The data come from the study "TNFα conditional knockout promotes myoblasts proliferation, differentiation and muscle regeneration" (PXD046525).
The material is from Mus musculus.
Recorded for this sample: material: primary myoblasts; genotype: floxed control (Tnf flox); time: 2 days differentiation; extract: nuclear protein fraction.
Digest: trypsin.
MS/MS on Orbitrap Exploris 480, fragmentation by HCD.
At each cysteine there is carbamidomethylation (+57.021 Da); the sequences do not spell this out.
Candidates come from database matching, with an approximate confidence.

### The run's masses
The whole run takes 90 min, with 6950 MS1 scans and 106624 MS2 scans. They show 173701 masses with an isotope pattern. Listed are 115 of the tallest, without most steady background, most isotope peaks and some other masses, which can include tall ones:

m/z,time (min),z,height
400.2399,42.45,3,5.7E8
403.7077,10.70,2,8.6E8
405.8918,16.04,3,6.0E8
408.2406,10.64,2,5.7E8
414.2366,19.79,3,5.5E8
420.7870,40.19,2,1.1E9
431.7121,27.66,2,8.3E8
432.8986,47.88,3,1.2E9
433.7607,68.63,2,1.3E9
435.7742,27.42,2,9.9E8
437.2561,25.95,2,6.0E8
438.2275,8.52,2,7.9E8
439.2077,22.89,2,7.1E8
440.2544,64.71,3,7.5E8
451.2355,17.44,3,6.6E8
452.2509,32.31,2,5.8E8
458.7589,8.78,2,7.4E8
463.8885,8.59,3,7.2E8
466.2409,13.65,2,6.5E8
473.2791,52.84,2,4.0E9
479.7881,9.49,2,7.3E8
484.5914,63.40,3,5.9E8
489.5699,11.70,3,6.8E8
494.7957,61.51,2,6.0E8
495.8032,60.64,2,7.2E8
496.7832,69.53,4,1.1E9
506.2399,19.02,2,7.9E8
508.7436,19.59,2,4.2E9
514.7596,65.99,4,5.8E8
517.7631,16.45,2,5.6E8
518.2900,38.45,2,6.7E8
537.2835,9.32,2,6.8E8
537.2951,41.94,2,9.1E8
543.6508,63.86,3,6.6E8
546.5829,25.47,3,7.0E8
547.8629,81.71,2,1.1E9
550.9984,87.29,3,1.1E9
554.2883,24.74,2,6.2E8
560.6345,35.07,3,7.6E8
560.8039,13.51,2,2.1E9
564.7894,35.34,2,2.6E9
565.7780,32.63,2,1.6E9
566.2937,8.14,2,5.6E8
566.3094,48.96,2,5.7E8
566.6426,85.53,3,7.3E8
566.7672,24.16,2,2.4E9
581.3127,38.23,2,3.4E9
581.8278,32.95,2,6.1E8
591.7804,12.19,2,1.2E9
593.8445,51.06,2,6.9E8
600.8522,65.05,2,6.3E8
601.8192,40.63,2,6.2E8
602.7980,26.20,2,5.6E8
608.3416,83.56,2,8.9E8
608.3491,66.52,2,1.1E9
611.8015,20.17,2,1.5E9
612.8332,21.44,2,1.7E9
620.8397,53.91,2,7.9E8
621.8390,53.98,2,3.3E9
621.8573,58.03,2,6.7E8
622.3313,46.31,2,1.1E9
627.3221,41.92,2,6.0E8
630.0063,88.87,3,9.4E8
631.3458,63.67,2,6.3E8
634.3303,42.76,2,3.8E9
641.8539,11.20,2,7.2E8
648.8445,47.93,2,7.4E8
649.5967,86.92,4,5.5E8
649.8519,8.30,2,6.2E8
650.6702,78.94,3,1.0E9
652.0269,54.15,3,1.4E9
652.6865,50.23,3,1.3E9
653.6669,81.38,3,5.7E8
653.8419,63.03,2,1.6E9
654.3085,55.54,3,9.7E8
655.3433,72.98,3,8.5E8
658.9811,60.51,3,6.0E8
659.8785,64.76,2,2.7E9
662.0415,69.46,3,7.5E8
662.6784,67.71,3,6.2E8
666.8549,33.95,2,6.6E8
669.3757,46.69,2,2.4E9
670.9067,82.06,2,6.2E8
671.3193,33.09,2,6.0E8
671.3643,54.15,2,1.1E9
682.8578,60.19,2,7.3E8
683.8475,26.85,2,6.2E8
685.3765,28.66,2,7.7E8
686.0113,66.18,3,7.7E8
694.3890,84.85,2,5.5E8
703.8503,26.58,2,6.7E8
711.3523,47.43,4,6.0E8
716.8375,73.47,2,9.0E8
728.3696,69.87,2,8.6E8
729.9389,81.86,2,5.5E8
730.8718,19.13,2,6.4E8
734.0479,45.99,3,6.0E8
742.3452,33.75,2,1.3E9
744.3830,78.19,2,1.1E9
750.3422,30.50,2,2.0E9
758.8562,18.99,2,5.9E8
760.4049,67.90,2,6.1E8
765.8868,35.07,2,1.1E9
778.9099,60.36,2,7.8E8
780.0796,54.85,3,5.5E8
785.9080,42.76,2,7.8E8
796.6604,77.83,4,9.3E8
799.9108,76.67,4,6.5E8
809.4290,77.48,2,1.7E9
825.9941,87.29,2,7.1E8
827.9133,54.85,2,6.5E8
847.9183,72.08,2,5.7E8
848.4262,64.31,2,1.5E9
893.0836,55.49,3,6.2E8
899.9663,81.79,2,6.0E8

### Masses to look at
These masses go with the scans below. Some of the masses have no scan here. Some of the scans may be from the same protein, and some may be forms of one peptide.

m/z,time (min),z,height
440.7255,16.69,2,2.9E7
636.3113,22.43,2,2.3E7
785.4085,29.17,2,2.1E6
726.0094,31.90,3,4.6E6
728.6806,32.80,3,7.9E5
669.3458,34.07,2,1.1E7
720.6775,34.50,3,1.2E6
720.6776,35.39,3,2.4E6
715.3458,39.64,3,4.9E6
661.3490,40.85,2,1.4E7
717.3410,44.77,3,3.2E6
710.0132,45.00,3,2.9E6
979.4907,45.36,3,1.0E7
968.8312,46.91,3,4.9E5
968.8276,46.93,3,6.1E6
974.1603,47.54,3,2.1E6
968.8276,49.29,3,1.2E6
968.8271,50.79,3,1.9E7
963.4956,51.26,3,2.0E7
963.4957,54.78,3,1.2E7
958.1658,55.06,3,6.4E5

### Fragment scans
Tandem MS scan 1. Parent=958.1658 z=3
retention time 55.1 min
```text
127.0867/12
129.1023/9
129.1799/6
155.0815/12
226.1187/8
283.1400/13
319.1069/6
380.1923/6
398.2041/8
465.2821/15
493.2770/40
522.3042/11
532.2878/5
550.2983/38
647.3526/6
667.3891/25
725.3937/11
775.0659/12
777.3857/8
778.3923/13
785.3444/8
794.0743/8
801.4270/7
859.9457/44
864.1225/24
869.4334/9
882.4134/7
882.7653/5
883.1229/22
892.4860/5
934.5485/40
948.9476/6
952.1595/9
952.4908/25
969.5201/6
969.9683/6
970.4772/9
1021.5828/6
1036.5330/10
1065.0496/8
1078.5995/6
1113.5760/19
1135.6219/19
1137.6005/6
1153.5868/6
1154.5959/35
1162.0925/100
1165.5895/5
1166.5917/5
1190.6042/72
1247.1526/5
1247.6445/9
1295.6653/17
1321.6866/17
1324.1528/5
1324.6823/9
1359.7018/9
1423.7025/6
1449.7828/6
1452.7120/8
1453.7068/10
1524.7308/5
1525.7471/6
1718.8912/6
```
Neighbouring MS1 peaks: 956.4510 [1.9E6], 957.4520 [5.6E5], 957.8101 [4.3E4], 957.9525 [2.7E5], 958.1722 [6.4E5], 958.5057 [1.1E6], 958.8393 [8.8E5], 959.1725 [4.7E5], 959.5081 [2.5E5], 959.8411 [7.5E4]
ID: GPAGPIGPPGPAGQPGDKGEGGSPGLPGIAGPR
Conf.: 90%
Also possible: PGAGPIGPPGPAGQPGDKGEGGSPGLPGIAGPR - 10%
Protein: Collagen alpha-1(III) chain (Col3a1, P08121)
Peak labels (first sequence): a2+ 127.09, b2+ 155.08, b3+ 226.12, b4+ 283.14, b5+ 380.19, int(PGDK) 398.20, a6+ 465.28, b6+ 493.28, a7+ 522.30, b7-H2O+ 532.29, b7+ 550.30, b8+ 647.35, y7+ 667.39, y16++ 725.39, b10+ 801.43, y19++ 859.95, b20++ 869.43, y30+++ 883.12, y10+ 934.55, p-H2O+++ 952.16, y21++ 952.49, b12+ 969.52, b23++ 969.97, b23++ isotope 970.48, y11+ 1021.58, y23++ 1036.53, y24++ 1065.05, y12+ 1078.60, y25++ 1113.58, y13+ 1135.62, y26-NH3++ 1153.59, b14+ 1154.60, y26++ 1162.09, y27++ 1190.60, y28++ 1247.15, y14-NH3+ 1247.64, y29++ 1295.67, y15+ 1321.69, y31++ 1359.70, b17+ 1423.70, y16+ 1449.78, y19+ 1718.89

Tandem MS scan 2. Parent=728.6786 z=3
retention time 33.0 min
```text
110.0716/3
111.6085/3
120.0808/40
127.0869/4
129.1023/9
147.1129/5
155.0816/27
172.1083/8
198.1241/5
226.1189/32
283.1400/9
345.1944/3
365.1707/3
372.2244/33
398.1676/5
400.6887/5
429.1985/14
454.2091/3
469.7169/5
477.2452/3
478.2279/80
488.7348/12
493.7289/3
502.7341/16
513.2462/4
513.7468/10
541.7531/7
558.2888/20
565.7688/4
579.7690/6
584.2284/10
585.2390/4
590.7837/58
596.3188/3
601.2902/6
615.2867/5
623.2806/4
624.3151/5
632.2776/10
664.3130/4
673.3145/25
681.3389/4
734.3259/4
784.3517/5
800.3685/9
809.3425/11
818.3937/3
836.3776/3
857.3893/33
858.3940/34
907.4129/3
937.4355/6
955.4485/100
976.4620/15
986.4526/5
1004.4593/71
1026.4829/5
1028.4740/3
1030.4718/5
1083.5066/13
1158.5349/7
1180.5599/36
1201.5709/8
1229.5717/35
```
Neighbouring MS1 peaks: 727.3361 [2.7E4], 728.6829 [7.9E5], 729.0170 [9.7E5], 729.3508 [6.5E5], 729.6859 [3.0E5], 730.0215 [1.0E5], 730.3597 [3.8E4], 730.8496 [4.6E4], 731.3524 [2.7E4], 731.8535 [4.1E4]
ID: GEHGPPGPAGFPGAPGQN(deam)GEPGAK
Conf.: 99%
Protein: Collagen alpha-1(III) chain (Col3a1, P08121)
Peak labels: immonium H 110.07, immonium F 120.08, int(GP-CO) 127.09, y1-H2O+ 129.10, y1+ 147.11, int(GP) 155.08, int(GPA) 226.12, int(PGQ) 283.14, b8++ 365.17, y4+ 372.22, int(PGQN(deam)) 398.17, b9++ 400.69, b10++ 429.20, y10-NH3++ 469.72, int(PPGPAG) 477.25, y10++ 478.23, b11-H2O++ 493.73, b11++ 502.73, y11++ 513.75, y6+ 558.29, b13++ 579.77, int(PGQN(deam)GE) 584.23, y13++ 590.78, b14++ 615.29, b7+ 632.28, y14++ 664.31, y7+ 673.31, y8-NH3+ 784.35, b9+ 800.37, b10+ 857.39, y9+ 858.39, y10-H2O+ 937.44, y10+ 955.45, a11+ 976.46, b11-H2O+ 986.45, b11+ 1004.46, y11+ 1026.48, y12+ 1083.51, b13+ 1158.53, y13+ 1180.56, a14+ 1201.57, b14+ 1229.57

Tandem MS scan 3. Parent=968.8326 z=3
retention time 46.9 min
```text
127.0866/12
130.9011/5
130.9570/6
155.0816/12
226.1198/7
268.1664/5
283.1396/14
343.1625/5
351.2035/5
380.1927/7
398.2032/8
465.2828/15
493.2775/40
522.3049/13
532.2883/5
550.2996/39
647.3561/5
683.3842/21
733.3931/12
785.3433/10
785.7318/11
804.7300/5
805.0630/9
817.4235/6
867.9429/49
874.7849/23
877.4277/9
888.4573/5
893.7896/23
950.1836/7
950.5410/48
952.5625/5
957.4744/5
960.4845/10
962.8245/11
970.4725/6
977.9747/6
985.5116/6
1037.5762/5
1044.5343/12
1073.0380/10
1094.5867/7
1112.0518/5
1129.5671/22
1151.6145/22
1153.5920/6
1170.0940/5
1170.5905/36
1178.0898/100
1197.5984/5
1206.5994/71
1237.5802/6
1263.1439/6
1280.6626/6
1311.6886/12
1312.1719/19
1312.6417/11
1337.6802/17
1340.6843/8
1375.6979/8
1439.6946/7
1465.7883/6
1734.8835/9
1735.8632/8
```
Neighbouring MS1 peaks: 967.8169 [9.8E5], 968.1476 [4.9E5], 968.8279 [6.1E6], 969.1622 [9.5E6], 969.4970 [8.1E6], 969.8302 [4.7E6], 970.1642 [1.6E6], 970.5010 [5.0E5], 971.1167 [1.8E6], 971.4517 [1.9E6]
ID: GPAGPIGPP(ox)GPAGQPGDKGEGGSPGLP(ox)GIAGPR
Conf.: 30%
Also possible: PGAGPIGPP(ox)GPAGQPGDKGEGGSPGLP(ox)GIAGPR - 5%; other - 65%
Protein: Collagen alpha-1(III) chain (Col3a1, P08121), if the peptide is right
Peak labels (first sequence): a2+ 127.09, b2+ 155.08, b3+ 226.12, int(GPI) 268.17, b4+ 283.14, b5+ 380.19, int(PGDK) 398.20, a6+ 465.28, b6+ 493.28, a7+ 522.30, b7-H2O+ 532.29, b7+ 550.30, b8+ 647.36, y7+ 683.38, y16++ 733.39, b10+ 817.42, y19++ 867.94, b20++ 877.43, y30+++ 893.79, y10+ 950.54, y21++ 960.48, p-H2O+++ 962.82, b23++ 977.97, b12+ 985.51, y11+ 1037.58, y23++ 1044.53, y24++ 1073.04, y12+ 1094.59, y25++ 1129.57, y13+ 1151.61, b14+ 1170.59, y26++ 1178.09, y27-H2O++ 1197.60, y27++ 1206.60, y28++ 1263.14, y14+ 1280.66, y15+ 1337.68, y31++ 1375.70, b17+ 1439.69, y16+ 1465.79, y19+ 1734.88

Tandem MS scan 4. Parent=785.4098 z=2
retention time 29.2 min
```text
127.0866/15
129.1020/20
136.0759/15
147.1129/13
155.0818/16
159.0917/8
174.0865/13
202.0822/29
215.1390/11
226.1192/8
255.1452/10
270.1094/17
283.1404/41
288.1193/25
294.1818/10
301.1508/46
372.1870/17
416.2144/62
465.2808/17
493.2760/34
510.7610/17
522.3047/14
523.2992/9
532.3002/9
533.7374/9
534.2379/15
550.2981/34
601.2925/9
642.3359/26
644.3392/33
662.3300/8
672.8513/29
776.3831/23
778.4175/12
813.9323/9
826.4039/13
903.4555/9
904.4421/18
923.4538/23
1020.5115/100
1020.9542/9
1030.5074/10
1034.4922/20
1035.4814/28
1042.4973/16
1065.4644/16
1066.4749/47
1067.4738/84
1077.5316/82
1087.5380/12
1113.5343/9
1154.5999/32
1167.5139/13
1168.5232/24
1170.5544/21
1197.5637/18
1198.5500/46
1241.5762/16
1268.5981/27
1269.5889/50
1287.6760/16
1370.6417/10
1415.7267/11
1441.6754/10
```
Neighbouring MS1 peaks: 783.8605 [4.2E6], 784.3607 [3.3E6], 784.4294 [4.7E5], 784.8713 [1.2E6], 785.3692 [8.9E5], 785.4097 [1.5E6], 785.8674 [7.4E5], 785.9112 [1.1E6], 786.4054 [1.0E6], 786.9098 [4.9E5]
Compared with scan 1, this peptide measures about 1302.67 Da lighter. Shared peaks include scan 1's b2+, b3+, b4+, b6+, b7+ and b14+. Moved by the same mass, divided by the ion's charge: scan 1's y16+ to 147.11 (y1+ here), y19+ to 416.21 (y4+ here), y26++ to 510.76 (y11++ here), y29++ to 644.34 (y14++ here).
ID: GPAGPIGPPGPAGQPGDK
Conf.: 99%
Protein: Collagen alpha-1(III) chain (Col3a1, P08121)
Peak labels: a2+ 127.09, y1-H2O+ 129.10, y1+ 147.11, b2+ 155.08, b3+ 226.12, a4+ 255.15, int(PGD) 270.11, b4+ 283.14, y3-H2O+ 301.15, y4+ 416.21, a6+ 465.28, b6+ 493.28, y11++ 510.76, a7+ 522.30, b7+ 550.30, y6+ 601.29, y14++ 644.34, y15++ 672.85, y9+ 826.40, y10+ 923.45, y11+ 1020.51, y12+ 1077.53, b14+ 1154.60, y14+ 1287.68, y16+ 1415.73
Likely interfering peptide: NSVAYMDQQTGNLK (2+, m/z 784.87): b2+ 202.08, b4+ 372.19, y8+ 903.46, y9+ 1034.49, y10+ 1197.56, y11+ 1268.60

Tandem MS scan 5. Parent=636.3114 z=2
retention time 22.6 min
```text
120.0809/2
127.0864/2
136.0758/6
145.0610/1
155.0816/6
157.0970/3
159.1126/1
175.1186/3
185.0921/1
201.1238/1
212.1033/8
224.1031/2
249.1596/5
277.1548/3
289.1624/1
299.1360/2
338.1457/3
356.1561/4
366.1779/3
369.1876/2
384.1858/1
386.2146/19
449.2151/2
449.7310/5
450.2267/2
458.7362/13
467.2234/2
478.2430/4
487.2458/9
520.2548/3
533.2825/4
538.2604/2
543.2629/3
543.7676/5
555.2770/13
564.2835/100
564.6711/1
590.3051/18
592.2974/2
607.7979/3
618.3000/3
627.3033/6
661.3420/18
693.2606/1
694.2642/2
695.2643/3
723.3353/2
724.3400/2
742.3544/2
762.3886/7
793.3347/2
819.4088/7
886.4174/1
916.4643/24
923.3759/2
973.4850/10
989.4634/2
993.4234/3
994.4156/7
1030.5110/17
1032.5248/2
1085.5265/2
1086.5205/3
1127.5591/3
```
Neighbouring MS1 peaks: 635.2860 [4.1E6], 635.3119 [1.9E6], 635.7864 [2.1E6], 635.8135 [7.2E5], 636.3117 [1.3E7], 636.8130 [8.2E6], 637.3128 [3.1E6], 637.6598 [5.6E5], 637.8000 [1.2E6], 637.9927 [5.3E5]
ID: GSPGGPGTAGFPGGR
Conf.: 99%
Protein: Collagen alpha-1(III) chain (Col3a1, P08121)
Peak labels: immonium F 120.08, int(PG-CO) 127.09, b2+ 145.06, int(PG) 155.08, int(SP-CO) 157.10, y1+ 175.12, int(SP) 185.09, int(PGG) 212.10, b3-H2O+ 224.10, y3+ 289.16, b4+ 299.14, b5-H2O+ 338.15, b5+ 356.16, int(PGGPG) 366.18, y4-NH3+ 369.19, int(PGTAG) 384.19, y4+ 386.21, y10-H2O++ 449.73, y10-NH3++ 450.23, y10++ 458.74, int(PGGPGT) 467.22, y11-H2O++ 478.24, y11++ 487.25, y5+ 533.28, y13-H2O++ 555.28, y13++ 564.28, y6+ 590.31, y14++ 607.80, p-H2O++ 627.30, y7+ 661.34, y8+ 762.39, y9+ 819.41, y10+ 916.46, y11+ 973.49, y12+ 1030.51, y13+ 1127.56

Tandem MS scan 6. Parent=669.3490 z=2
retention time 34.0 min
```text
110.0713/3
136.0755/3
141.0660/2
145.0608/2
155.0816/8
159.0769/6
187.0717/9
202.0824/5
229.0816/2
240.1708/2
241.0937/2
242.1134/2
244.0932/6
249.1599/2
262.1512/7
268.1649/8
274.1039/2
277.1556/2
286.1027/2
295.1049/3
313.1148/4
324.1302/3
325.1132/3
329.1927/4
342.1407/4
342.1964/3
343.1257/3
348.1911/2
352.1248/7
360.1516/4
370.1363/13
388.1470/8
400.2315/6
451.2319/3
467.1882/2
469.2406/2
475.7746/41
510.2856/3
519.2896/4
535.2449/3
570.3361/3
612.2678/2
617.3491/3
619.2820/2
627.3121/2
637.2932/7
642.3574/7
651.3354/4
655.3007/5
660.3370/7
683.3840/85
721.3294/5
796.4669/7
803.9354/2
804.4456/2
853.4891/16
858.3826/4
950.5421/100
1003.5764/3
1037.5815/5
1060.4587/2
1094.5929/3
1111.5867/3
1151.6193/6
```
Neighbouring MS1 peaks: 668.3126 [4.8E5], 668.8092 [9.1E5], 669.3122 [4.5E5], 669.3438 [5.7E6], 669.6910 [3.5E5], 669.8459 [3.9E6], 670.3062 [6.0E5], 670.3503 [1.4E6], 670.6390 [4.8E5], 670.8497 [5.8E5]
ID: GEGGSPGLP(ox)GIAGPR
Conf.: 90%
Protein: Collagen alpha-1(III) chain (Col3a1, P08121)
Peak labels: int(GS) 145.06, int(PG) 155.08, a2+ 159.08, b2+ 187.07, int(GGS) 202.08, int(GSP) 242.11, b3+ 244.09, int(PGL) 268.16, y3+ 329.19, y7++ 342.20, a5+ 360.15, b5-H2O+ 370.14, b5+ 388.15, y4+ 400.23, b6-H2O+ 467.19, y10++ 475.77, y11-H2O++ 510.29, y11++ 519.29, y6+ 570.34, a8+ 627.31, b8-H2O+ 637.29, b8+ 655.30, p-H2O++ 660.34, y7+ 683.38, y8+ 796.47, y9+ 853.49, y10+ 950.54, y11+ 1037.58, y12+ 1094.59, y13+ 1151.62

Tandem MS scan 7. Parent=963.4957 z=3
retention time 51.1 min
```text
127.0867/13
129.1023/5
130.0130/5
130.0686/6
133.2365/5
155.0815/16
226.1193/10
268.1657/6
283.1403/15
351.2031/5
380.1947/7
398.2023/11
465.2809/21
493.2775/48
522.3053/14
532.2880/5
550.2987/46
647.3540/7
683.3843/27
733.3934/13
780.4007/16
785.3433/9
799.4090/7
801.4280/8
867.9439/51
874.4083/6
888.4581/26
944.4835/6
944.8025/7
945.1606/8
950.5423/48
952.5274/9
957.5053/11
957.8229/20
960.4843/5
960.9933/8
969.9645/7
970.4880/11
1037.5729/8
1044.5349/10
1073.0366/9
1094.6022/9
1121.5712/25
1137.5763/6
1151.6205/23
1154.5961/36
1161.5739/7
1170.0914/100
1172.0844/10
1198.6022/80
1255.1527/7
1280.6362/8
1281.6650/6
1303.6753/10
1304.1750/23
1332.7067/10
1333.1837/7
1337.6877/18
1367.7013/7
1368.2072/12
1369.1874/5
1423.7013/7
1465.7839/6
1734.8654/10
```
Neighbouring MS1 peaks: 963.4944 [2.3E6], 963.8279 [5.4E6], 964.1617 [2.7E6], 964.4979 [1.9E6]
Relative to scan 1, the neutral mass is about 15.99 Da heavier. Recurring here: scan 1's b5+, b6+, b7+, b8+, b10+, b14+, b17+ and b23++. Shifted by that mass: that scan's y7+ to 683.38, y10+ to 950.54, y11+ to 1037.57, y12+ to 1094.60, y13+ to 1151.62.
ID: GPAGPIGPPGPAGQPGDKGEGGSPGLP(ox)GIAGPR
Conf.: 60%
Also possible: other - 40%
Protein: Collagen alpha-1(III) chain (Col3a1, P08121), if the peptide is right
Peak labels: a2+ 127.09, b2+ 155.08, b3+ 226.12, int(GPI) 268.17, b4+ 283.14, b5+ 380.19, int(PGDK) 398.20, a6+ 465.28, b6+ 493.28, a7+ 522.31, b7-H2O+ 532.29, b7+ 550.30, b8+ 647.35, y7+ 683.38, y16++ 733.39, b10+ 801.43, y19++ 867.94, y30+++ 888.46, y32+++ 944.48, y10+ 950.54, p-NH3+++ 957.82, y21++ 960.48, y21++ isotope 960.99, b23++ 969.96, y11+ 1037.57, y23++ 1044.53, y24++ 1073.04, y12+ 1094.60, y25++ 1121.57, b14-NH3+ 1137.58, y13+ 1151.62, b14+ 1154.60, y26-NH3++ 1161.57, y26++ 1170.09, y27++ 1198.60, y28++ 1255.15, y29++ 1303.68, y29++ isotope 1304.18, y15+ 1337.69, y31++ 1367.70, y31++ isotope 1368.21, b17+ 1423.70, y16+ 1465.78, y19+ 1734.87

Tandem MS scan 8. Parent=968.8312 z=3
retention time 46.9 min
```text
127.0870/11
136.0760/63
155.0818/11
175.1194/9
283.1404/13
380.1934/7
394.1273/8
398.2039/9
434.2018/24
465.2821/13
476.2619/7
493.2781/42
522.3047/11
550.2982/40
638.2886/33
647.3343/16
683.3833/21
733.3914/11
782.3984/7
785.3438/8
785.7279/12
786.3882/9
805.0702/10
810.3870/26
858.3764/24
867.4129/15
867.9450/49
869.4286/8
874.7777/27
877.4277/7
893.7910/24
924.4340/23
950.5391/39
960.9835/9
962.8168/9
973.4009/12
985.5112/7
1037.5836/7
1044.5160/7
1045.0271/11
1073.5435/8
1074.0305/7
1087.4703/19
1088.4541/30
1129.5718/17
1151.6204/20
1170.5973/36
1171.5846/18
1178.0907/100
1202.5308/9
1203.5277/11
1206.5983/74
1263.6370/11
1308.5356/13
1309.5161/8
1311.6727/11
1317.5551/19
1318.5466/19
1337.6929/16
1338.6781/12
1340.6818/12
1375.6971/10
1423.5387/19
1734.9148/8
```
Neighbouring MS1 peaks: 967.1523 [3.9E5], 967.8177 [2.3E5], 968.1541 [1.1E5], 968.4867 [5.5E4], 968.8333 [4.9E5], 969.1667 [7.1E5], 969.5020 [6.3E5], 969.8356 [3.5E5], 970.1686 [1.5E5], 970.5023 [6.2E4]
Compared with scan 1, this peptide measures about 32.00 Da heavier. Shared peaks include that scan's b2+, b4+, b5+, b6+ and b7+. Shifted by that mass, divided by the ion's charge: that scan's y25++ to 1129.57, y26++ to 1178.09, y27++ to 1206.60, y29++ to 1311.67, y30+++ to 893.79.
ID: GPAGPIGPP(ox)GPAGQPGDKGEGGSPGLP(ox)GIAGPR
Conf.: 65%
Also possible: other - 35%
Protein: Collagen alpha-1(III) chain (Col3a1, P08121), if the peptide is right
Peak labels: a2+ 127.09, b2+ 155.08, y1+ 175.12, b4+ 283.14, b5+ 380.19, int(PGDK) 398.20, a6+ 465.28, b6+ 493.28, a7+ 522.30, b7+ 550.30, y7+ 683.38, y16++ 733.39, y17-NH3++ 782.40, y19++ 867.95, b20++ 877.43, y30+++ 893.79, y10+ 950.54, p-H2O+++ 962.82, b12+ 985.51, y11+ 1037.58, y23++ 1044.52, y25++ 1129.57, y13+ 1151.62, b14+ 1170.60, y26++ 1178.09, y27++ 1206.60, y14-NH3+ 1263.64, y29++ 1311.67, y15+ 1337.69, y31++ 1375.70

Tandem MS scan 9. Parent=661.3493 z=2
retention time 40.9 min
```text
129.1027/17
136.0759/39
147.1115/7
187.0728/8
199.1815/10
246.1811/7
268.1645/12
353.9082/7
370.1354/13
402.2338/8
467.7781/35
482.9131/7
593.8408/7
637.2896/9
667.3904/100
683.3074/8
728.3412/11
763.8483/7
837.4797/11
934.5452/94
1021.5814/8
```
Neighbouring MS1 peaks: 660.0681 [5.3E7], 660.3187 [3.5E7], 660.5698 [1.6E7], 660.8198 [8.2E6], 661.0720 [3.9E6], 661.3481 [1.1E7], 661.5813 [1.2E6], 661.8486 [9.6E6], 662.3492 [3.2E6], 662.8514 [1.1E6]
Against scan 6, the neutral mass is about 16.00 Da lighter. Recurring here: scan 6's b2+. Moved by the same mass, divided by the ion's charge: scan 6's y7+ to 667.39, y10+ to 934.55, y10++ to 467.78, y11+ to 1021.58.
ID: GEGGSPGLPGIAGPR
Conf.: 90%
Protein: Collagen alpha-1(III) chain (Col3a1, P08121)
Peak labels: b2+ 187.07, int(PGL) 268.16, b5-H2O+ 370.14, y10++ 467.78, b8-H2O+ 637.29, y7+ 667.39, y10+ 934.55, y11+ 1021.58

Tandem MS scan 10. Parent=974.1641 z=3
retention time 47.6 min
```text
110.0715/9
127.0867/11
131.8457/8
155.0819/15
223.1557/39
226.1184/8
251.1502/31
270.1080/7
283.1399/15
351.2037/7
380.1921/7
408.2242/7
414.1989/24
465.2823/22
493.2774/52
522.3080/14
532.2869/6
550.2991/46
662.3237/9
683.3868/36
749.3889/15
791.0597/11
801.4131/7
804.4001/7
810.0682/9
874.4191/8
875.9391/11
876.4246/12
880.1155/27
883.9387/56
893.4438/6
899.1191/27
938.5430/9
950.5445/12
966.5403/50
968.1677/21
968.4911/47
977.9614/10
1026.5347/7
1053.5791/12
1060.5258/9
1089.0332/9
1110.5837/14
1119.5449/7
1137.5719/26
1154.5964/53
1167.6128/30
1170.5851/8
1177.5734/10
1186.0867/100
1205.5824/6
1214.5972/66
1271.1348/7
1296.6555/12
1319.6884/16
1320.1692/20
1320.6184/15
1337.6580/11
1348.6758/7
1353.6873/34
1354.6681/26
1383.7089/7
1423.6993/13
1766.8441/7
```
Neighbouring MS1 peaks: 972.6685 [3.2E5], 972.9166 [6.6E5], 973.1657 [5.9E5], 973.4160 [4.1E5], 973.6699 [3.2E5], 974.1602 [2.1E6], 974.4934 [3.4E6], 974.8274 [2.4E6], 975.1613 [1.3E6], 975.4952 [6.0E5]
ID: GPAGPIGPPGPAGQP(ox)GDKGEGGSP(ox)GLP(ox)GIAGPR
Conf.: 35%
Also possible: other - 65%
Protein: Collagen alpha-1(III) chain (Col3a1, P08121), if the peptide is right
Peak labels: a2+ 127.09, b2+ 155.08, b3+ 226.12, b4+ 283.14, b5+ 380.19, int(P(ox)GDK) 414.20, a6+ 465.28, b6+ 493.28, a7+ 522.31, b7-H2O+ 532.29, b7+ 550.30, y7+ 683.39, b10+ 801.41, b19-NH3++ 804.40, y19++ 883.94, y30+++ 899.12, y10+ 966.54, p-H2O+++ 968.17, p-NH3+++ 968.49, b23++ 977.96, b13+ 1026.53, y11+ 1053.58, y23++ 1060.53, y24++ 1089.03, y12+ 1110.58, b26++ 1119.54, y25++ 1137.57, b14+ 1154.60, y13+ 1167.61, y26-NH3++ 1177.57, y26++ 1186.09, y27-H2O++ 1205.58, y27++ 1214.60, y28++ 1271.13, y14+ 1296.66, y15+ 1353.69, y31++ 1383.71, y32-NH3++ 1423.70, y19+ 1766.84

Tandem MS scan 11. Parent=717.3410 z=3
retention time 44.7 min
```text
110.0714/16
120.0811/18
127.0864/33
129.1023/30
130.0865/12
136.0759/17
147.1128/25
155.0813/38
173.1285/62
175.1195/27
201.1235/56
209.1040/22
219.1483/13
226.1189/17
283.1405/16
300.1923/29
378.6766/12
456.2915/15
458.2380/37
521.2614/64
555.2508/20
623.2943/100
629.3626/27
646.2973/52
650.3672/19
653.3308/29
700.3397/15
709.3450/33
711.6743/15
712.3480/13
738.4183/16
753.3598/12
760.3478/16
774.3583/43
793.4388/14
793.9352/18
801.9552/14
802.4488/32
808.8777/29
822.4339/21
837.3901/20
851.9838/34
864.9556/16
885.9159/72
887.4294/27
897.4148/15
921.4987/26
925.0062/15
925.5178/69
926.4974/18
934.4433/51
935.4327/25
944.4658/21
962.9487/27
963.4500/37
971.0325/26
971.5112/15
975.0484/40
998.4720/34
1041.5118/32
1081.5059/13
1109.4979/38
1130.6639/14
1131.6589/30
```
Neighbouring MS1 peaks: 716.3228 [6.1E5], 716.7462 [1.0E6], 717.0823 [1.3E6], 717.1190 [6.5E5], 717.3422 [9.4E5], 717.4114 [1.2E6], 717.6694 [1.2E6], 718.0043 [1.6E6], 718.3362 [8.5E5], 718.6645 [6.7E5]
ID: unidentified

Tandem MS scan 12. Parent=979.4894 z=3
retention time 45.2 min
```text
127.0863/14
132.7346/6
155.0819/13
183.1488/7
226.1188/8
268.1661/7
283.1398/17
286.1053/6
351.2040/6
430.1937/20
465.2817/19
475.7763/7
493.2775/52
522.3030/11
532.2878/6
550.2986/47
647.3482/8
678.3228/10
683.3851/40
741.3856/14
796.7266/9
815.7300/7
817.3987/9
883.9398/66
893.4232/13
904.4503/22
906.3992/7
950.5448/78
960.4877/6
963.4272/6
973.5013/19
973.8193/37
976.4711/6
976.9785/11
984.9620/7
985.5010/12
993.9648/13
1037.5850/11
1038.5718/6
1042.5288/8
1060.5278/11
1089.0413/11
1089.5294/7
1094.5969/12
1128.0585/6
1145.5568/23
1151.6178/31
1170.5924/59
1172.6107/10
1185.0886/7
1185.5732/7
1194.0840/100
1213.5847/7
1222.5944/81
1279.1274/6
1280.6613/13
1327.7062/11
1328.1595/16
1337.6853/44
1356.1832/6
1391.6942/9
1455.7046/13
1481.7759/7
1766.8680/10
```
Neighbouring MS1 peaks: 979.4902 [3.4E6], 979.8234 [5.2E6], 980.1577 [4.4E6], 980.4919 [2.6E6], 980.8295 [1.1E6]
ID: unassigned

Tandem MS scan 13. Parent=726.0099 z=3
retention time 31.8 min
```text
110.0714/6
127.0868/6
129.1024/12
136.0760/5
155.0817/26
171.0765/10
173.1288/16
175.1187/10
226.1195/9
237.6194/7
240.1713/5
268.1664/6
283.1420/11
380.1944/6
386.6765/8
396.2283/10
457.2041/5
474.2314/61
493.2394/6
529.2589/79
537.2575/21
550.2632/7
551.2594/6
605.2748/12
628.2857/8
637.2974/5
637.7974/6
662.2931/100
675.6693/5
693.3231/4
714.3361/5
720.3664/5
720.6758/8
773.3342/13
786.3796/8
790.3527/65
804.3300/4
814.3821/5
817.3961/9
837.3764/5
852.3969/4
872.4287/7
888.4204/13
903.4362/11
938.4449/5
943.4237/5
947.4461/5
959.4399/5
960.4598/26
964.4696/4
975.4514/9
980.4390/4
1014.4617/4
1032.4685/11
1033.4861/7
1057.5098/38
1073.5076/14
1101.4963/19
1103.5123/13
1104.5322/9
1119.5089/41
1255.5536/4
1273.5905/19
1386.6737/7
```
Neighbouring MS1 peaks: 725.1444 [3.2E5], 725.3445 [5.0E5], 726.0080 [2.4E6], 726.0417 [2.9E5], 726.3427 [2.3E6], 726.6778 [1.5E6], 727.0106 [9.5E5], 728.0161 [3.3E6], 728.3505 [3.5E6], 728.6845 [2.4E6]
ID: GPAGPP(ox)GPP(ox)GASGSPGLQGMP(ox)GER
Conf.: 65%
Also possible: other - 35%
Protein: Collagen alpha-1(III) chain (Col3a1, P08121), if the peptide is right
Peak labels: a2+ 127.09, b2+ 155.08, int(P(ox)G) 171.08, y1+ 175.12, b3+ 226.12, y4++ 237.62, int(PGL) 268.17, b4+ 283.14, b5+ 380.19, y7-H2O++ 386.68, y4-NH3+ 457.20, y4+ 474.23, b6+ 493.24, y10++ 529.26, b7+ 550.26, y5+ 605.27, y6+ 662.29, y7-NH3+ 773.33, y7+ 790.35, b10+ 817.40, b11+ 888.42, y8+ 903.44, y20-H2O++ 938.44, y9-NH3+ 943.42, y20++ 947.45, y9+ 960.46, b12+ 975.45, b13-H2O+ 1014.46, b13+ 1032.47, y10+ 1057.51, b14-H2O+ 1101.50, b14+ 1119.51, b16+ 1273.59, b17+ 1386.67

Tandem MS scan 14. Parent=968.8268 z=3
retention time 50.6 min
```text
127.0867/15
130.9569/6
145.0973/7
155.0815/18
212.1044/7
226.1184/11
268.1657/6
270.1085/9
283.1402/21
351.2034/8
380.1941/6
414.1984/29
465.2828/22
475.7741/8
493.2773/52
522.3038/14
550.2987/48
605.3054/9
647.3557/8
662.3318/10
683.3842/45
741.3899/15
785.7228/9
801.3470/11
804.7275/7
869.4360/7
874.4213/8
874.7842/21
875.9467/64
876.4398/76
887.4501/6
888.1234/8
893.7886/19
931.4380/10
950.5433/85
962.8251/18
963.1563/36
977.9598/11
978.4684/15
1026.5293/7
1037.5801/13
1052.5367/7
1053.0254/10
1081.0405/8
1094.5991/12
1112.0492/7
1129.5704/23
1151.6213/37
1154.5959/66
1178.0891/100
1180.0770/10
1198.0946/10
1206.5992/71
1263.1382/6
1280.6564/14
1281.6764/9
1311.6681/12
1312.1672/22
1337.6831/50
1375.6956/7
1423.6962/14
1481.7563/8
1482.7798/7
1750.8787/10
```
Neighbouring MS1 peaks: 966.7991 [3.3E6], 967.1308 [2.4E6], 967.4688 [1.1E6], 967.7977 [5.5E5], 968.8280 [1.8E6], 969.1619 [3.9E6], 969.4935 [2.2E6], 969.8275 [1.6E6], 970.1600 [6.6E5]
Relative to scan 1, this peptide measures about 31.98 Da heavier. Shared peaks include that scan's b2+, b3+, b4+, b5+, b6+, b7+, b8+ and b14+. Moved by the same mass, divided by the ion's charge: that scan's y19+ to 1750.88, y19++ to 875.95, y23++ to 1052.54, y24++ to 1081.04, y25++ to 1129.57.
ID: GPAGPIGPPGPAGQP(ox)GDKGEGGSPGLP(ox)GIAGPR
Conf.: 65%
Also possible: other - 35%
Protein: Collagen alpha-1(III) chain (Col3a1, P08121), if the peptide is right
Peak labels: a2+ 127.09, b2+ 155.08, b3+ 226.12, int(GPI) 268.17, b4+ 283.14, b5+ 380.19, int(P(ox)GDK) 414.20, a6+ 465.28, y10++ 475.77, b6+ 493.28, a7+ 522.30, b7+ 550.30, b8+ 647.36, y7+ 683.38, y19++ 875.95, y30+++ 893.79, y10+ 950.54, p-H2O+++ 962.83, p-NH3+++ 963.16, b23++ 977.96, b23++ isotope 978.47, b13+ 1026.53, y11+ 1037.58, y23++ 1052.54, y24++ 1081.04, y12+ 1094.60, y25++ 1129.57, y13+ 1151.62, b14+ 1154.60, y26++ 1178.09, y27-NH3++ 1198.09, y27++ 1206.60, y28++ 1263.14, y14+ 1280.66, y29++ 1311.67, y29++ isotope 1312.17, y15+ 1337.68, y31++ 1375.70, y19+ 1750.88

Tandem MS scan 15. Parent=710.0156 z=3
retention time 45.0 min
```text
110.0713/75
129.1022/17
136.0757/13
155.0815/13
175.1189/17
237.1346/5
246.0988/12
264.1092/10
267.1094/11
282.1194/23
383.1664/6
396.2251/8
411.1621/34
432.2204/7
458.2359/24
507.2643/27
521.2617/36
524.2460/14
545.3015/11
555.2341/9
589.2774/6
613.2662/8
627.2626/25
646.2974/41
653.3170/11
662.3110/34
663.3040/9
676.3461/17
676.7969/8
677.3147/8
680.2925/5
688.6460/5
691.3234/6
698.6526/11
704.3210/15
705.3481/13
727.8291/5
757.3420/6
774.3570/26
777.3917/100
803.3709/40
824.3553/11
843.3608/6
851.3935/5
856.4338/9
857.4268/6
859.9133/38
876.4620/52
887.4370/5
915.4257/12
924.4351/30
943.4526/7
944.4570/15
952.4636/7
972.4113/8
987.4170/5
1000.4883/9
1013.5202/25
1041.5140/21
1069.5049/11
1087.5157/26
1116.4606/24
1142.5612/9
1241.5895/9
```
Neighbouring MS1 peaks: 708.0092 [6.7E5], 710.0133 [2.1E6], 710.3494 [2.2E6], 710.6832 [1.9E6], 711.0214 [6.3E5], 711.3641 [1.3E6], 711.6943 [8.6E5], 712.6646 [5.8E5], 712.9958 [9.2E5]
ID: GPAGPPGPPGASGSPGLQGMPGER
Conf.: 99%
Protein: Collagen alpha-1(III) chain (Col3a1, P08121)
Peak labels: b2+ 155.08, y1+ 175.12, int(PGLQ) 396.23, y4+ 458.24, y10++ 521.26, y5+ 589.28, y6+ 646.30, y7+ 774.36, b11+ 856.43, y8+ 887.44, y9+ 944.46, b13+ 1000.49, y10+ 1041.51, b14-H2O+ 1069.50, b14+ 1087.52, b16+ 1241.59

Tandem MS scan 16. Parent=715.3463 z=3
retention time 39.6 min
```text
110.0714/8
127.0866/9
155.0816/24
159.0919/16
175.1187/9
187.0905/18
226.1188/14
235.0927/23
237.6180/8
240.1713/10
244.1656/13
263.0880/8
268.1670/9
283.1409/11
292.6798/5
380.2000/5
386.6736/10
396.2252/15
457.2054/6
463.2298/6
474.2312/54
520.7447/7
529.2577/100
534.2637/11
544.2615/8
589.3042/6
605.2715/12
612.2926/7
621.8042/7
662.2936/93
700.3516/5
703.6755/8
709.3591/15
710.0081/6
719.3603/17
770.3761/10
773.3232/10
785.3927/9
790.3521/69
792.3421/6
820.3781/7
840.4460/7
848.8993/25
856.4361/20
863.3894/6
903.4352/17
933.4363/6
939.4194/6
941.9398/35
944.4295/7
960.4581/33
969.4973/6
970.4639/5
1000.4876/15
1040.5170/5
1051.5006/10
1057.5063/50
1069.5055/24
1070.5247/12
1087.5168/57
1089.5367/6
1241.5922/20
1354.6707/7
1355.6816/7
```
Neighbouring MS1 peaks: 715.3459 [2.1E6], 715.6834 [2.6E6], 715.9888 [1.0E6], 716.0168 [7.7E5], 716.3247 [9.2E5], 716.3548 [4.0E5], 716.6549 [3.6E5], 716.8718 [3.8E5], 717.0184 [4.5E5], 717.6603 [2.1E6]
Relative to scan 15, this peptide measures about 15.99 Da heavier. Shared peaks include scan 15's b2+, b11+, b13+, b14+, b16+ and y1+. Shifted by that mass: that scan's y4+ to 474.23, y5+ to 605.27, y6+ to 662.29, y7+ to 790.35, y8+ to 903.44.
ID: GPAGPPGPPGASGSPGLQGMP(ox)GER
Conf.: 98%
Protein: Collagen alpha-1(III) chain (Col3a1, P08121)
Peak labels: a2+ 127.09, b2+ 155.08, y1+ 175.12, b3+ 226.12, y4++ 237.62, int(PGL) 268.17, b4+ 283.14, y7-H2O++ 386.67, int(PGLQ) 396.23, y4-NH3+ 457.21, y4+ 474.23, y10-NH3++ 520.74, y10++ 529.26, b7+ 534.26, y5+ 605.27, y6+ 662.29, y7-NH3+ 773.32, b10+ 785.39, y7+ 790.35, b11+ 856.44, y8+ 903.44, y9+ 960.46, b13+ 1000.49, y10+ 1057.51, b14-H2O+ 1069.51, b14+ 1087.52, b16+ 1241.59, b17+ 1354.67, b17+ isotope 1355.68

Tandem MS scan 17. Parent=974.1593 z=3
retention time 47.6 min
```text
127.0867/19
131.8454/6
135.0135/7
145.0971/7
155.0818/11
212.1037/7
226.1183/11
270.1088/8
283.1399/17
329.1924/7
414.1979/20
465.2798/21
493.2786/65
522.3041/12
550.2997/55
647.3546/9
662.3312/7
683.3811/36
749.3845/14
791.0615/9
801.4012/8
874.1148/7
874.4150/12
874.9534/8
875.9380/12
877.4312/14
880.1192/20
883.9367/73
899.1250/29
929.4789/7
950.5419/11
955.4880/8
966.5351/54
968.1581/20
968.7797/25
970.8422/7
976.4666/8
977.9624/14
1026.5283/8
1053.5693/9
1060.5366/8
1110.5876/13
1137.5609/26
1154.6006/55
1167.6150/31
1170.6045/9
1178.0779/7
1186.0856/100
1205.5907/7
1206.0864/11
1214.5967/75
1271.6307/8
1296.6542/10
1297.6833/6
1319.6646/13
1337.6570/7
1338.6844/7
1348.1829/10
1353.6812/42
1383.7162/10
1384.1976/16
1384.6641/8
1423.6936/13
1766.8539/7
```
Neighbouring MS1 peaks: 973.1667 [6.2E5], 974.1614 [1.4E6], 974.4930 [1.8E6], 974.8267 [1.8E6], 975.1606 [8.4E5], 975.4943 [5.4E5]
Relative to scan 1, this peptide measures about 47.98 Da heavier. Recurring here: that scan's b2+, b3+, b4+, b6+, b7+, b8+ and b14+. Moved by the same mass, divided by the ion's charge: that scan's y19+ to 1766.85, y19++ to 883.94, y21++ to 976.47, y23++ to 1060.54, y25++ to 1137.56.
ID: GPAGPIGPPGPAGQP(ox)GDKGEGGSP(ox)GLP(ox)GIAGPR
Conf.: 65%
Also possible: other - 35%
Protein: Collagen alpha-1(III) chain (Col3a1, P08121), if the peptide is right
Peak labels: a2+ 127.09, b2+ 155.08, b3+ 226.12, b4+ 283.14, y3+ 329.19, int(P(ox)GDK) 414.20, a6+ 465.28, b6+ 493.28, a7+ 522.30, b7+ 550.30, b8+ 647.35, y7+ 683.38, b20++ 877.43, y19++ 883.94, y30+++ 899.13, y10+ 966.54, p-H2O+++ 968.16, y21++ 976.47, b23++ 977.96, b13+ 1026.53, y11+ 1053.57, y23++ 1060.54, y12+ 1110.59, y25++ 1137.56, b14+ 1154.60, y13+ 1167.62, y26++ 1186.09, y27-H2O++ 1205.59, y27-NH3++ 1206.09, y27++ 1214.60, y14+ 1296.65, y29++ 1319.66, y30++ 1348.18, y15+ 1353.68, y31++ 1383.72, y32-NH3++ 1423.69, y19+ 1766.85

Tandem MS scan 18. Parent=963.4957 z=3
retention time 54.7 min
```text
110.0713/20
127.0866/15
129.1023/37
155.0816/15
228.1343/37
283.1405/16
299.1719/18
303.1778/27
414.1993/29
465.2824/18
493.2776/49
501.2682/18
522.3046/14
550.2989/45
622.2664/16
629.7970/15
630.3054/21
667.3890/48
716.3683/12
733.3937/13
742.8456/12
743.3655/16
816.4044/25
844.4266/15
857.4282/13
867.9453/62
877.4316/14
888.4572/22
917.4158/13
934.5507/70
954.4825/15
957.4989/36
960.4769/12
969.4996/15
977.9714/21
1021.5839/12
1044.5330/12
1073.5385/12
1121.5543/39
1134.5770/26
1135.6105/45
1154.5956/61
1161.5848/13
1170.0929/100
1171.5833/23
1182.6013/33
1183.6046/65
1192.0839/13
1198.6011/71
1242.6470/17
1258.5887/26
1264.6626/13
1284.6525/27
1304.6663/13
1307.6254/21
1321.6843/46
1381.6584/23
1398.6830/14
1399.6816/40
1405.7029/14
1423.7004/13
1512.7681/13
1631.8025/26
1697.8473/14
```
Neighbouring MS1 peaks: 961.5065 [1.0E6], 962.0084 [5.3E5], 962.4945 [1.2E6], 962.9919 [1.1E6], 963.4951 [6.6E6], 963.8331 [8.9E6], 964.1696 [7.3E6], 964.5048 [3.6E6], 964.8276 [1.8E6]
ID: none found

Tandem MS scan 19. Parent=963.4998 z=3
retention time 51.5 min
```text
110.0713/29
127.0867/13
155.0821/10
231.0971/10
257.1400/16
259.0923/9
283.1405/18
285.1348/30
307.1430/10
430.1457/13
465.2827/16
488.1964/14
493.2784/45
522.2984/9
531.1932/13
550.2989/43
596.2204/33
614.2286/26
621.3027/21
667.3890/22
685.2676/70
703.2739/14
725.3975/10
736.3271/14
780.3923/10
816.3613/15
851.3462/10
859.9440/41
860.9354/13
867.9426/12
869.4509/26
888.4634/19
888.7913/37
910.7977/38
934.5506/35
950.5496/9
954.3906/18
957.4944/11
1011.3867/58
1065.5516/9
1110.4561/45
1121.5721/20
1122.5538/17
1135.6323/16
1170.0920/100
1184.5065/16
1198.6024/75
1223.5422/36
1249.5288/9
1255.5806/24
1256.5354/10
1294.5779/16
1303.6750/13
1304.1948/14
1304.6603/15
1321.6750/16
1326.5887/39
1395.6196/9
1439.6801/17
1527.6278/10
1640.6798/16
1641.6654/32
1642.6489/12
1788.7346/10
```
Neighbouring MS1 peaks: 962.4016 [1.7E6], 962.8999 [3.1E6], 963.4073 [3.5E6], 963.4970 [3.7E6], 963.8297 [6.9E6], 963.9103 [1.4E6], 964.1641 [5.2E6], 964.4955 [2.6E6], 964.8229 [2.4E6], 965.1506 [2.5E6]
ID: GPAGPIGPP(ox)GPAGQPGDKGEGGSPGLPGIAGPR
Conf.: 30%
Also possible: GPAGPIGPPGPAGQP(ox)GDKGEGGSPGLPGIAGPR - 5%; other - 65%
Protein: Collagen alpha-1(III) chain (Col3a1, P08121), if the peptide is right
Peak labels (first sequence): a2+ 127.09, b2+ 155.08, b4+ 283.14, a6+ 465.28, b6+ 493.28, b7+ 550.30, y7+ 667.39, y16++ 725.40, y19++ 859.94, y30+++ 888.46, y30+++ isotope 888.79, y10+ 934.55, p-H2O+++ 957.49, y25++ 1121.57, y13+ 1135.63, y26++ 1170.09, y27++ 1198.60, y29++ 1303.68, y15-NH3+ 1304.66, y15+ 1321.68, b17+ 1439.68

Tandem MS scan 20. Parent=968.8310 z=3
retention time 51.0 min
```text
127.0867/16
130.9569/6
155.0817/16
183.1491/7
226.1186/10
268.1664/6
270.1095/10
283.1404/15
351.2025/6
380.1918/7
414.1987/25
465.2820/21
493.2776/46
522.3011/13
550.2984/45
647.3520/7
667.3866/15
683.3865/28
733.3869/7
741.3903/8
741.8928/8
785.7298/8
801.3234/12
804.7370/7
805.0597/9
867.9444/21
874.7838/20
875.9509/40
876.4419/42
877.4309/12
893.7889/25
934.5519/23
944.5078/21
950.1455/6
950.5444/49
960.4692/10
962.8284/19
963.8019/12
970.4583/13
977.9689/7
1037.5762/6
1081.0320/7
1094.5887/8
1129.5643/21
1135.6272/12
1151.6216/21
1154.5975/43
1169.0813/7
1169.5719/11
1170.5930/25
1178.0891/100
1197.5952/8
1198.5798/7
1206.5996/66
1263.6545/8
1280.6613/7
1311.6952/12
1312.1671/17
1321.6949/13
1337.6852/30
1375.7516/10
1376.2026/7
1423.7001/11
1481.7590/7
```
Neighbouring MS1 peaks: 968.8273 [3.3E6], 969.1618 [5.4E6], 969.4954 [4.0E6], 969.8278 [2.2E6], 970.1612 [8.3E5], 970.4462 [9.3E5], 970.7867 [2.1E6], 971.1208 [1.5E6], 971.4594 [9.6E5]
ID: GPAGPIGPP(ox)GPAGQPGDKGEGGSPGLP(ox)GIAGPR
Conf.: 20%
Also possible: GPAGPIGPP(ox)GPAGQPGDKGEGGSP(ox)GLPGIAGPR - 15%; GPAGPIGPPGPAGQP(ox)GDKGEGGSPGLP(ox)GIAGPR - 10%; GPAGPIGPPGPAGQP(ox)GDKGEGGSP(ox)GLPGIAGPR - 10%; other - 45%
Protein: Collagen alpha-1(III) chain (Col3a1, P08121), if the peptide is right
Peak labels (first sequence): a2+ 127.09, b2+ 155.08, b3+ 226.12, int(GPI) 268.17, int(PGD) 270.11, b4+ 283.14, b5+ 380.19, a6+ 465.28, b6+ 493.28, a7+ 522.30, b7+ 550.30, b8+ 647.35, y7+ 683.39, y16++ 733.39, y19++ 867.94, b20++ 877.43, y30+++ 893.79, y10+ 950.54, p-H2O+++ 962.83, b23++ 977.97, y11+ 1037.58, y12+ 1094.59, y25++ 1129.56, y13+ 1151.62, y26-H2O++ 1169.08, y26-NH3++ 1169.57, b14+ 1170.59, y26++ 1178.09, y27-H2O++ 1197.60, y27++ 1206.60, y14+ 1280.66, y15+ 1337.69

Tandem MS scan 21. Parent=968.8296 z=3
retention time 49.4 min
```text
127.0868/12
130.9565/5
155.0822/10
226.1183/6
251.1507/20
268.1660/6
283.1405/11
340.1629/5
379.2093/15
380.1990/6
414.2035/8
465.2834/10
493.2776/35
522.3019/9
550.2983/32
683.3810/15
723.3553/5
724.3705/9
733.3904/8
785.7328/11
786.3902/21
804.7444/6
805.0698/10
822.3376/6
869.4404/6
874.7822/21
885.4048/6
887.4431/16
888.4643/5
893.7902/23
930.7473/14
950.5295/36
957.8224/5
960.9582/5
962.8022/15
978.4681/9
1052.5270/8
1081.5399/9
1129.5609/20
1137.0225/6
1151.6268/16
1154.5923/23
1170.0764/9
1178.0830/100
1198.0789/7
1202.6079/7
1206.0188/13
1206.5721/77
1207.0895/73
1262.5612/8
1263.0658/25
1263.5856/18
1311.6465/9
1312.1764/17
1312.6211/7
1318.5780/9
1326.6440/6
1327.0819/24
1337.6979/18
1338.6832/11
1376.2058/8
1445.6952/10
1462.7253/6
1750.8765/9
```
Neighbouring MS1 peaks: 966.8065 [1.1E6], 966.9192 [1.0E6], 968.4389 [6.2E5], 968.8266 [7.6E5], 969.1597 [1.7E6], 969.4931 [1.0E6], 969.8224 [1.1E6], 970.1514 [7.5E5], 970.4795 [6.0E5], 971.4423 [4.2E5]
ID: GPAGPIGPPGPAGQP(ox)GDKGEGGSPGLP(ox)GIAGPR
Conf.: 35%
Also possible: other - 65%
Protein: Collagen alpha-1(III) chain (Col3a1, P08121), if the peptide is right
Peak labels: a2+ 127.09, b2+ 155.08, b3+ 226.12, int(GPI) 268.17, b4+ 283.14, b5+ 380.20, a6+ 465.28, b6+ 493.28, a7+ 522.30, b7+ 550.30, y7+ 683.38, y16++ 733.39, y30+++ 893.79, y10+ 950.53, y23++ 1052.53, y25++ 1129.56, y13+ 1151.63, b14+ 1154.59, y26++ 1178.08, y27-NH3++ 1198.08, y29++ 1311.65, y15+ 1337.70, y19+ 1750.88

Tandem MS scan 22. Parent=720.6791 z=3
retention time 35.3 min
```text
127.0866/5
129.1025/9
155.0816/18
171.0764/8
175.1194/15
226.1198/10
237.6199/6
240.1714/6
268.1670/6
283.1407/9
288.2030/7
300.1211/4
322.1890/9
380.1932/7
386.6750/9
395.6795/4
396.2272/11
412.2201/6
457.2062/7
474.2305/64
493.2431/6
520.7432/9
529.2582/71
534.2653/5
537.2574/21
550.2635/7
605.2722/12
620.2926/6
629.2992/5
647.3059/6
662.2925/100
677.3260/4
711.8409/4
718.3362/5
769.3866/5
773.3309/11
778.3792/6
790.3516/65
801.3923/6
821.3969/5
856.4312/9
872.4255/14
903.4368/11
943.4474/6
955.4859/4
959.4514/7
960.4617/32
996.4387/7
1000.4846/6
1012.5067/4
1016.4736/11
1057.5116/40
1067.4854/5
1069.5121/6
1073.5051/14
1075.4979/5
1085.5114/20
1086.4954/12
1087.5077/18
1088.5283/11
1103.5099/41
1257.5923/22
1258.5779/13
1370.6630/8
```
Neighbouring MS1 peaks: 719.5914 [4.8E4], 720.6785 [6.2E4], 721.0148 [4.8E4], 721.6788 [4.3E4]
Compared with scan 16, this peptide measures about 16.00 Da heavier. Recurring here: scan 16's y4++, y5+, y6+, y7+, y8+, y9+, y10+ and y10++. Moved by the same mass: scan 16's b7+ to 550.26, b10+ to 801.39, b11+ to 872.43, b13+ to 1016.47, b14+ to 1103.51.
ID: GPAGPP(ox)GPPGASGSPGLQGMP(ox)GER
Conf.: 55%
Also possible: GPAGPPGPP(ox)GASGSPGLQGMP(ox)GER - 15%; other - 30%
Protein: Collagen alpha-1(III) chain (Col3a1, P08121), if the peptide is right
Peak labels (first sequence): a2+ 127.09, b2+ 155.08, int(P(ox)G) 171.08, y1+ 175.12, b3+ 226.12, y4++ 237.62, int(PGL) 268.17, b4+ 283.14, int(P(ox)GE) 300.12, b5+ 380.19, y7-H2O++ 386.68, y7++ 395.68, int(PGLQ) 396.23, y4-NH3+ 457.21, y4+ 474.23, b6+ 493.24, y10-NH3++ 520.74, y10++ 529.26, b7+ 550.26, y5+ 605.27, b8-H2O+ 629.30, y6+ 662.29, y7-NH3+ 773.33, y7+ 790.35, b10+ 801.39, b11+ 872.43, y8+ 903.44, b12+ 959.45, y9+ 960.46, b13+ 1016.47, y10+ 1057.51, b14-H2O+ 1085.51, b14+ 1103.51, b16+ 1257.59, b17+ 1370.66

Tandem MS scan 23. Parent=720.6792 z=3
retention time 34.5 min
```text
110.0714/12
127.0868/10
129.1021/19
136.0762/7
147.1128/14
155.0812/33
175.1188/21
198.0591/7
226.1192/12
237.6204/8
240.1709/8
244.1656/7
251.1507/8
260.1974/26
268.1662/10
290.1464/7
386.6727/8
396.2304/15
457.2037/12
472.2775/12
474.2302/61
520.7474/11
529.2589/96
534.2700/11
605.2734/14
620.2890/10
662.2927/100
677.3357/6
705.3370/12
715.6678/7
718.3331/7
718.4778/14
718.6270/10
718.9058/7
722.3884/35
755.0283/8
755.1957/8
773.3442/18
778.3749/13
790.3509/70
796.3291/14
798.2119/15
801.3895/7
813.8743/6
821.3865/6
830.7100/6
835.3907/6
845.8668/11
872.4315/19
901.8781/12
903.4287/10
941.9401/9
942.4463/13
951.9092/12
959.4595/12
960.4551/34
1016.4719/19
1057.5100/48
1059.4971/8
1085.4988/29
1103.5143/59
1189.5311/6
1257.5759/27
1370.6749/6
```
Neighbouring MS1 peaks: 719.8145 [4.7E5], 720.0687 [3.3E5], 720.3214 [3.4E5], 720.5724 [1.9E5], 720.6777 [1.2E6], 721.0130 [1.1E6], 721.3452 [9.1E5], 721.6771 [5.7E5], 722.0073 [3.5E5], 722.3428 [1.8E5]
Compared with scan 16, the neutral mass is about 16.00 Da heavier. Recurring here: scan 16's y4++, y5+, y6+, y7+, y8+, y9+, y10+ and y10++. Moved by the same mass: that scan's b10+ to 801.39, b11+ to 872.43, b13+ to 1016.47, b14+ to 1103.51, b16+ to 1257.58.
ID: GPAGPPGPP(ox)GASGSPGLQGMP(ox)GER
Conf.: 65%
Also possible: other - 35%
Protein: Collagen alpha-1(III) chain (Col3a1, P08121), if the peptide is right
Peak labels: a2+ 127.09, b2+ 155.08, y1+ 175.12, b3+ 226.12, y4++ 237.62, int(PGL) 268.17, y7-H2O++ 386.67, y4-NH3+ 457.20, y4+ 474.23, y10-NH3++ 520.75, y10++ 529.26, b7+ 534.27, y5+ 605.27, y6+ 662.29, y7+ 790.35, b10+ 801.39, y17++ 813.87, b11+ 872.43, y8+ 903.43, y9-H2O+ 942.45, b12+ 959.46, y9+ 960.46, b13+ 1016.47, y10+ 1057.51, b14-H2O+ 1085.50, b14+ 1103.51, b16+ 1257.58, b17+ 1370.67

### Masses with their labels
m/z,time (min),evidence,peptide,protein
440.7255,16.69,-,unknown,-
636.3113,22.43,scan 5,GSPGGPGTAGFPGGR,Col3a1
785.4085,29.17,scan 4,GPAGPIGPPGPAGQPGDK,Col3a1
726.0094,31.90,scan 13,GPAGPP(ox)GPP(ox)GASGSPGLQGMP(ox)GER (uncertain),"Col3a1, if the peptide is right"
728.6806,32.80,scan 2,GEHGPPGPAGFPGAPGQN(deam)GEPGAK,Col3a1
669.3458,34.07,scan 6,GEGGSPGLP(ox)GIAGPR,Col3a1
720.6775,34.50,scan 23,GPAGPPGPP(ox)GASGSPGLQGMP(ox)GER (uncertain),"Col3a1, if the peptide is right"
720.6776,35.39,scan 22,GPAGPP(ox)GPPGASGSPGLQGMP(ox)GER (uncertain),"Col3a1, if the peptide is right"
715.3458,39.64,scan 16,GPAGPPGPPGASGSPGLQGMP(ox)GER,Col3a1
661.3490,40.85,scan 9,GEGGSPGLPGIAGPR,Col3a1
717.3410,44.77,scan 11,unknown,-
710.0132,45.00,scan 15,GPAGPPGPPGASGSPGLQGMPGER,Col3a1
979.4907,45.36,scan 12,unknown,-
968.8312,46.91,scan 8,GPAGPIGPP(ox)GPAGQPGDKGEGGSPGLP(ox)GIAGPR (uncertain),"Col3a1, if the peptide is right"
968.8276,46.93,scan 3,GPAGPIGPP(ox)GPAGQPGDKGEGGSPGLP(ox)GIAGPR (only a guess),"Col3a1, if the peptide is right"
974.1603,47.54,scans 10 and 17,GPAGPIGPPGPAGQP(ox)GDKGEGGSP(ox)GLP(ox)GIAGPR (uncertain),"Col3a1, if the peptide is right"
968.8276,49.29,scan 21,GPAGPIGPPGPAGQP(ox)GDKGEGGSPGLP(ox)GIAGPR (only a guess),"Col3a1, if the peptide is right"
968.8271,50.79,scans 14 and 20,GPAGPIGPPGPAGQP(ox)GDKGEGGSPGLP(ox)GIAGPR (uncertain),"Col3a1, if the peptide is right"
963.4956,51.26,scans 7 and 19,GPAGPIGPPGPAGQPGDKGEGGSPGLP(ox)GIAGPR (uncertain),"Col3a1, if the peptide is right"
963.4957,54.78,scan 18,unknown,-
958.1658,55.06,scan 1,GPAGPIGPPGPAGQPGDKGEGGSPGLPGIAGPR,Col3a1

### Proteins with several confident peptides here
- Scans 1, 2, 4, 5, 6, 9, 15 and 16: 6 peptides of Collagen alpha-1(III) chain (Col3a1, P08121). These scans cover residues 707-730, 761-793, 800-823 and 863-877 of its 1464 residues. Scans 3, 7, 8, 10, 13, 14, 17, 19, 20, 21, 22 and 23 may belong here too.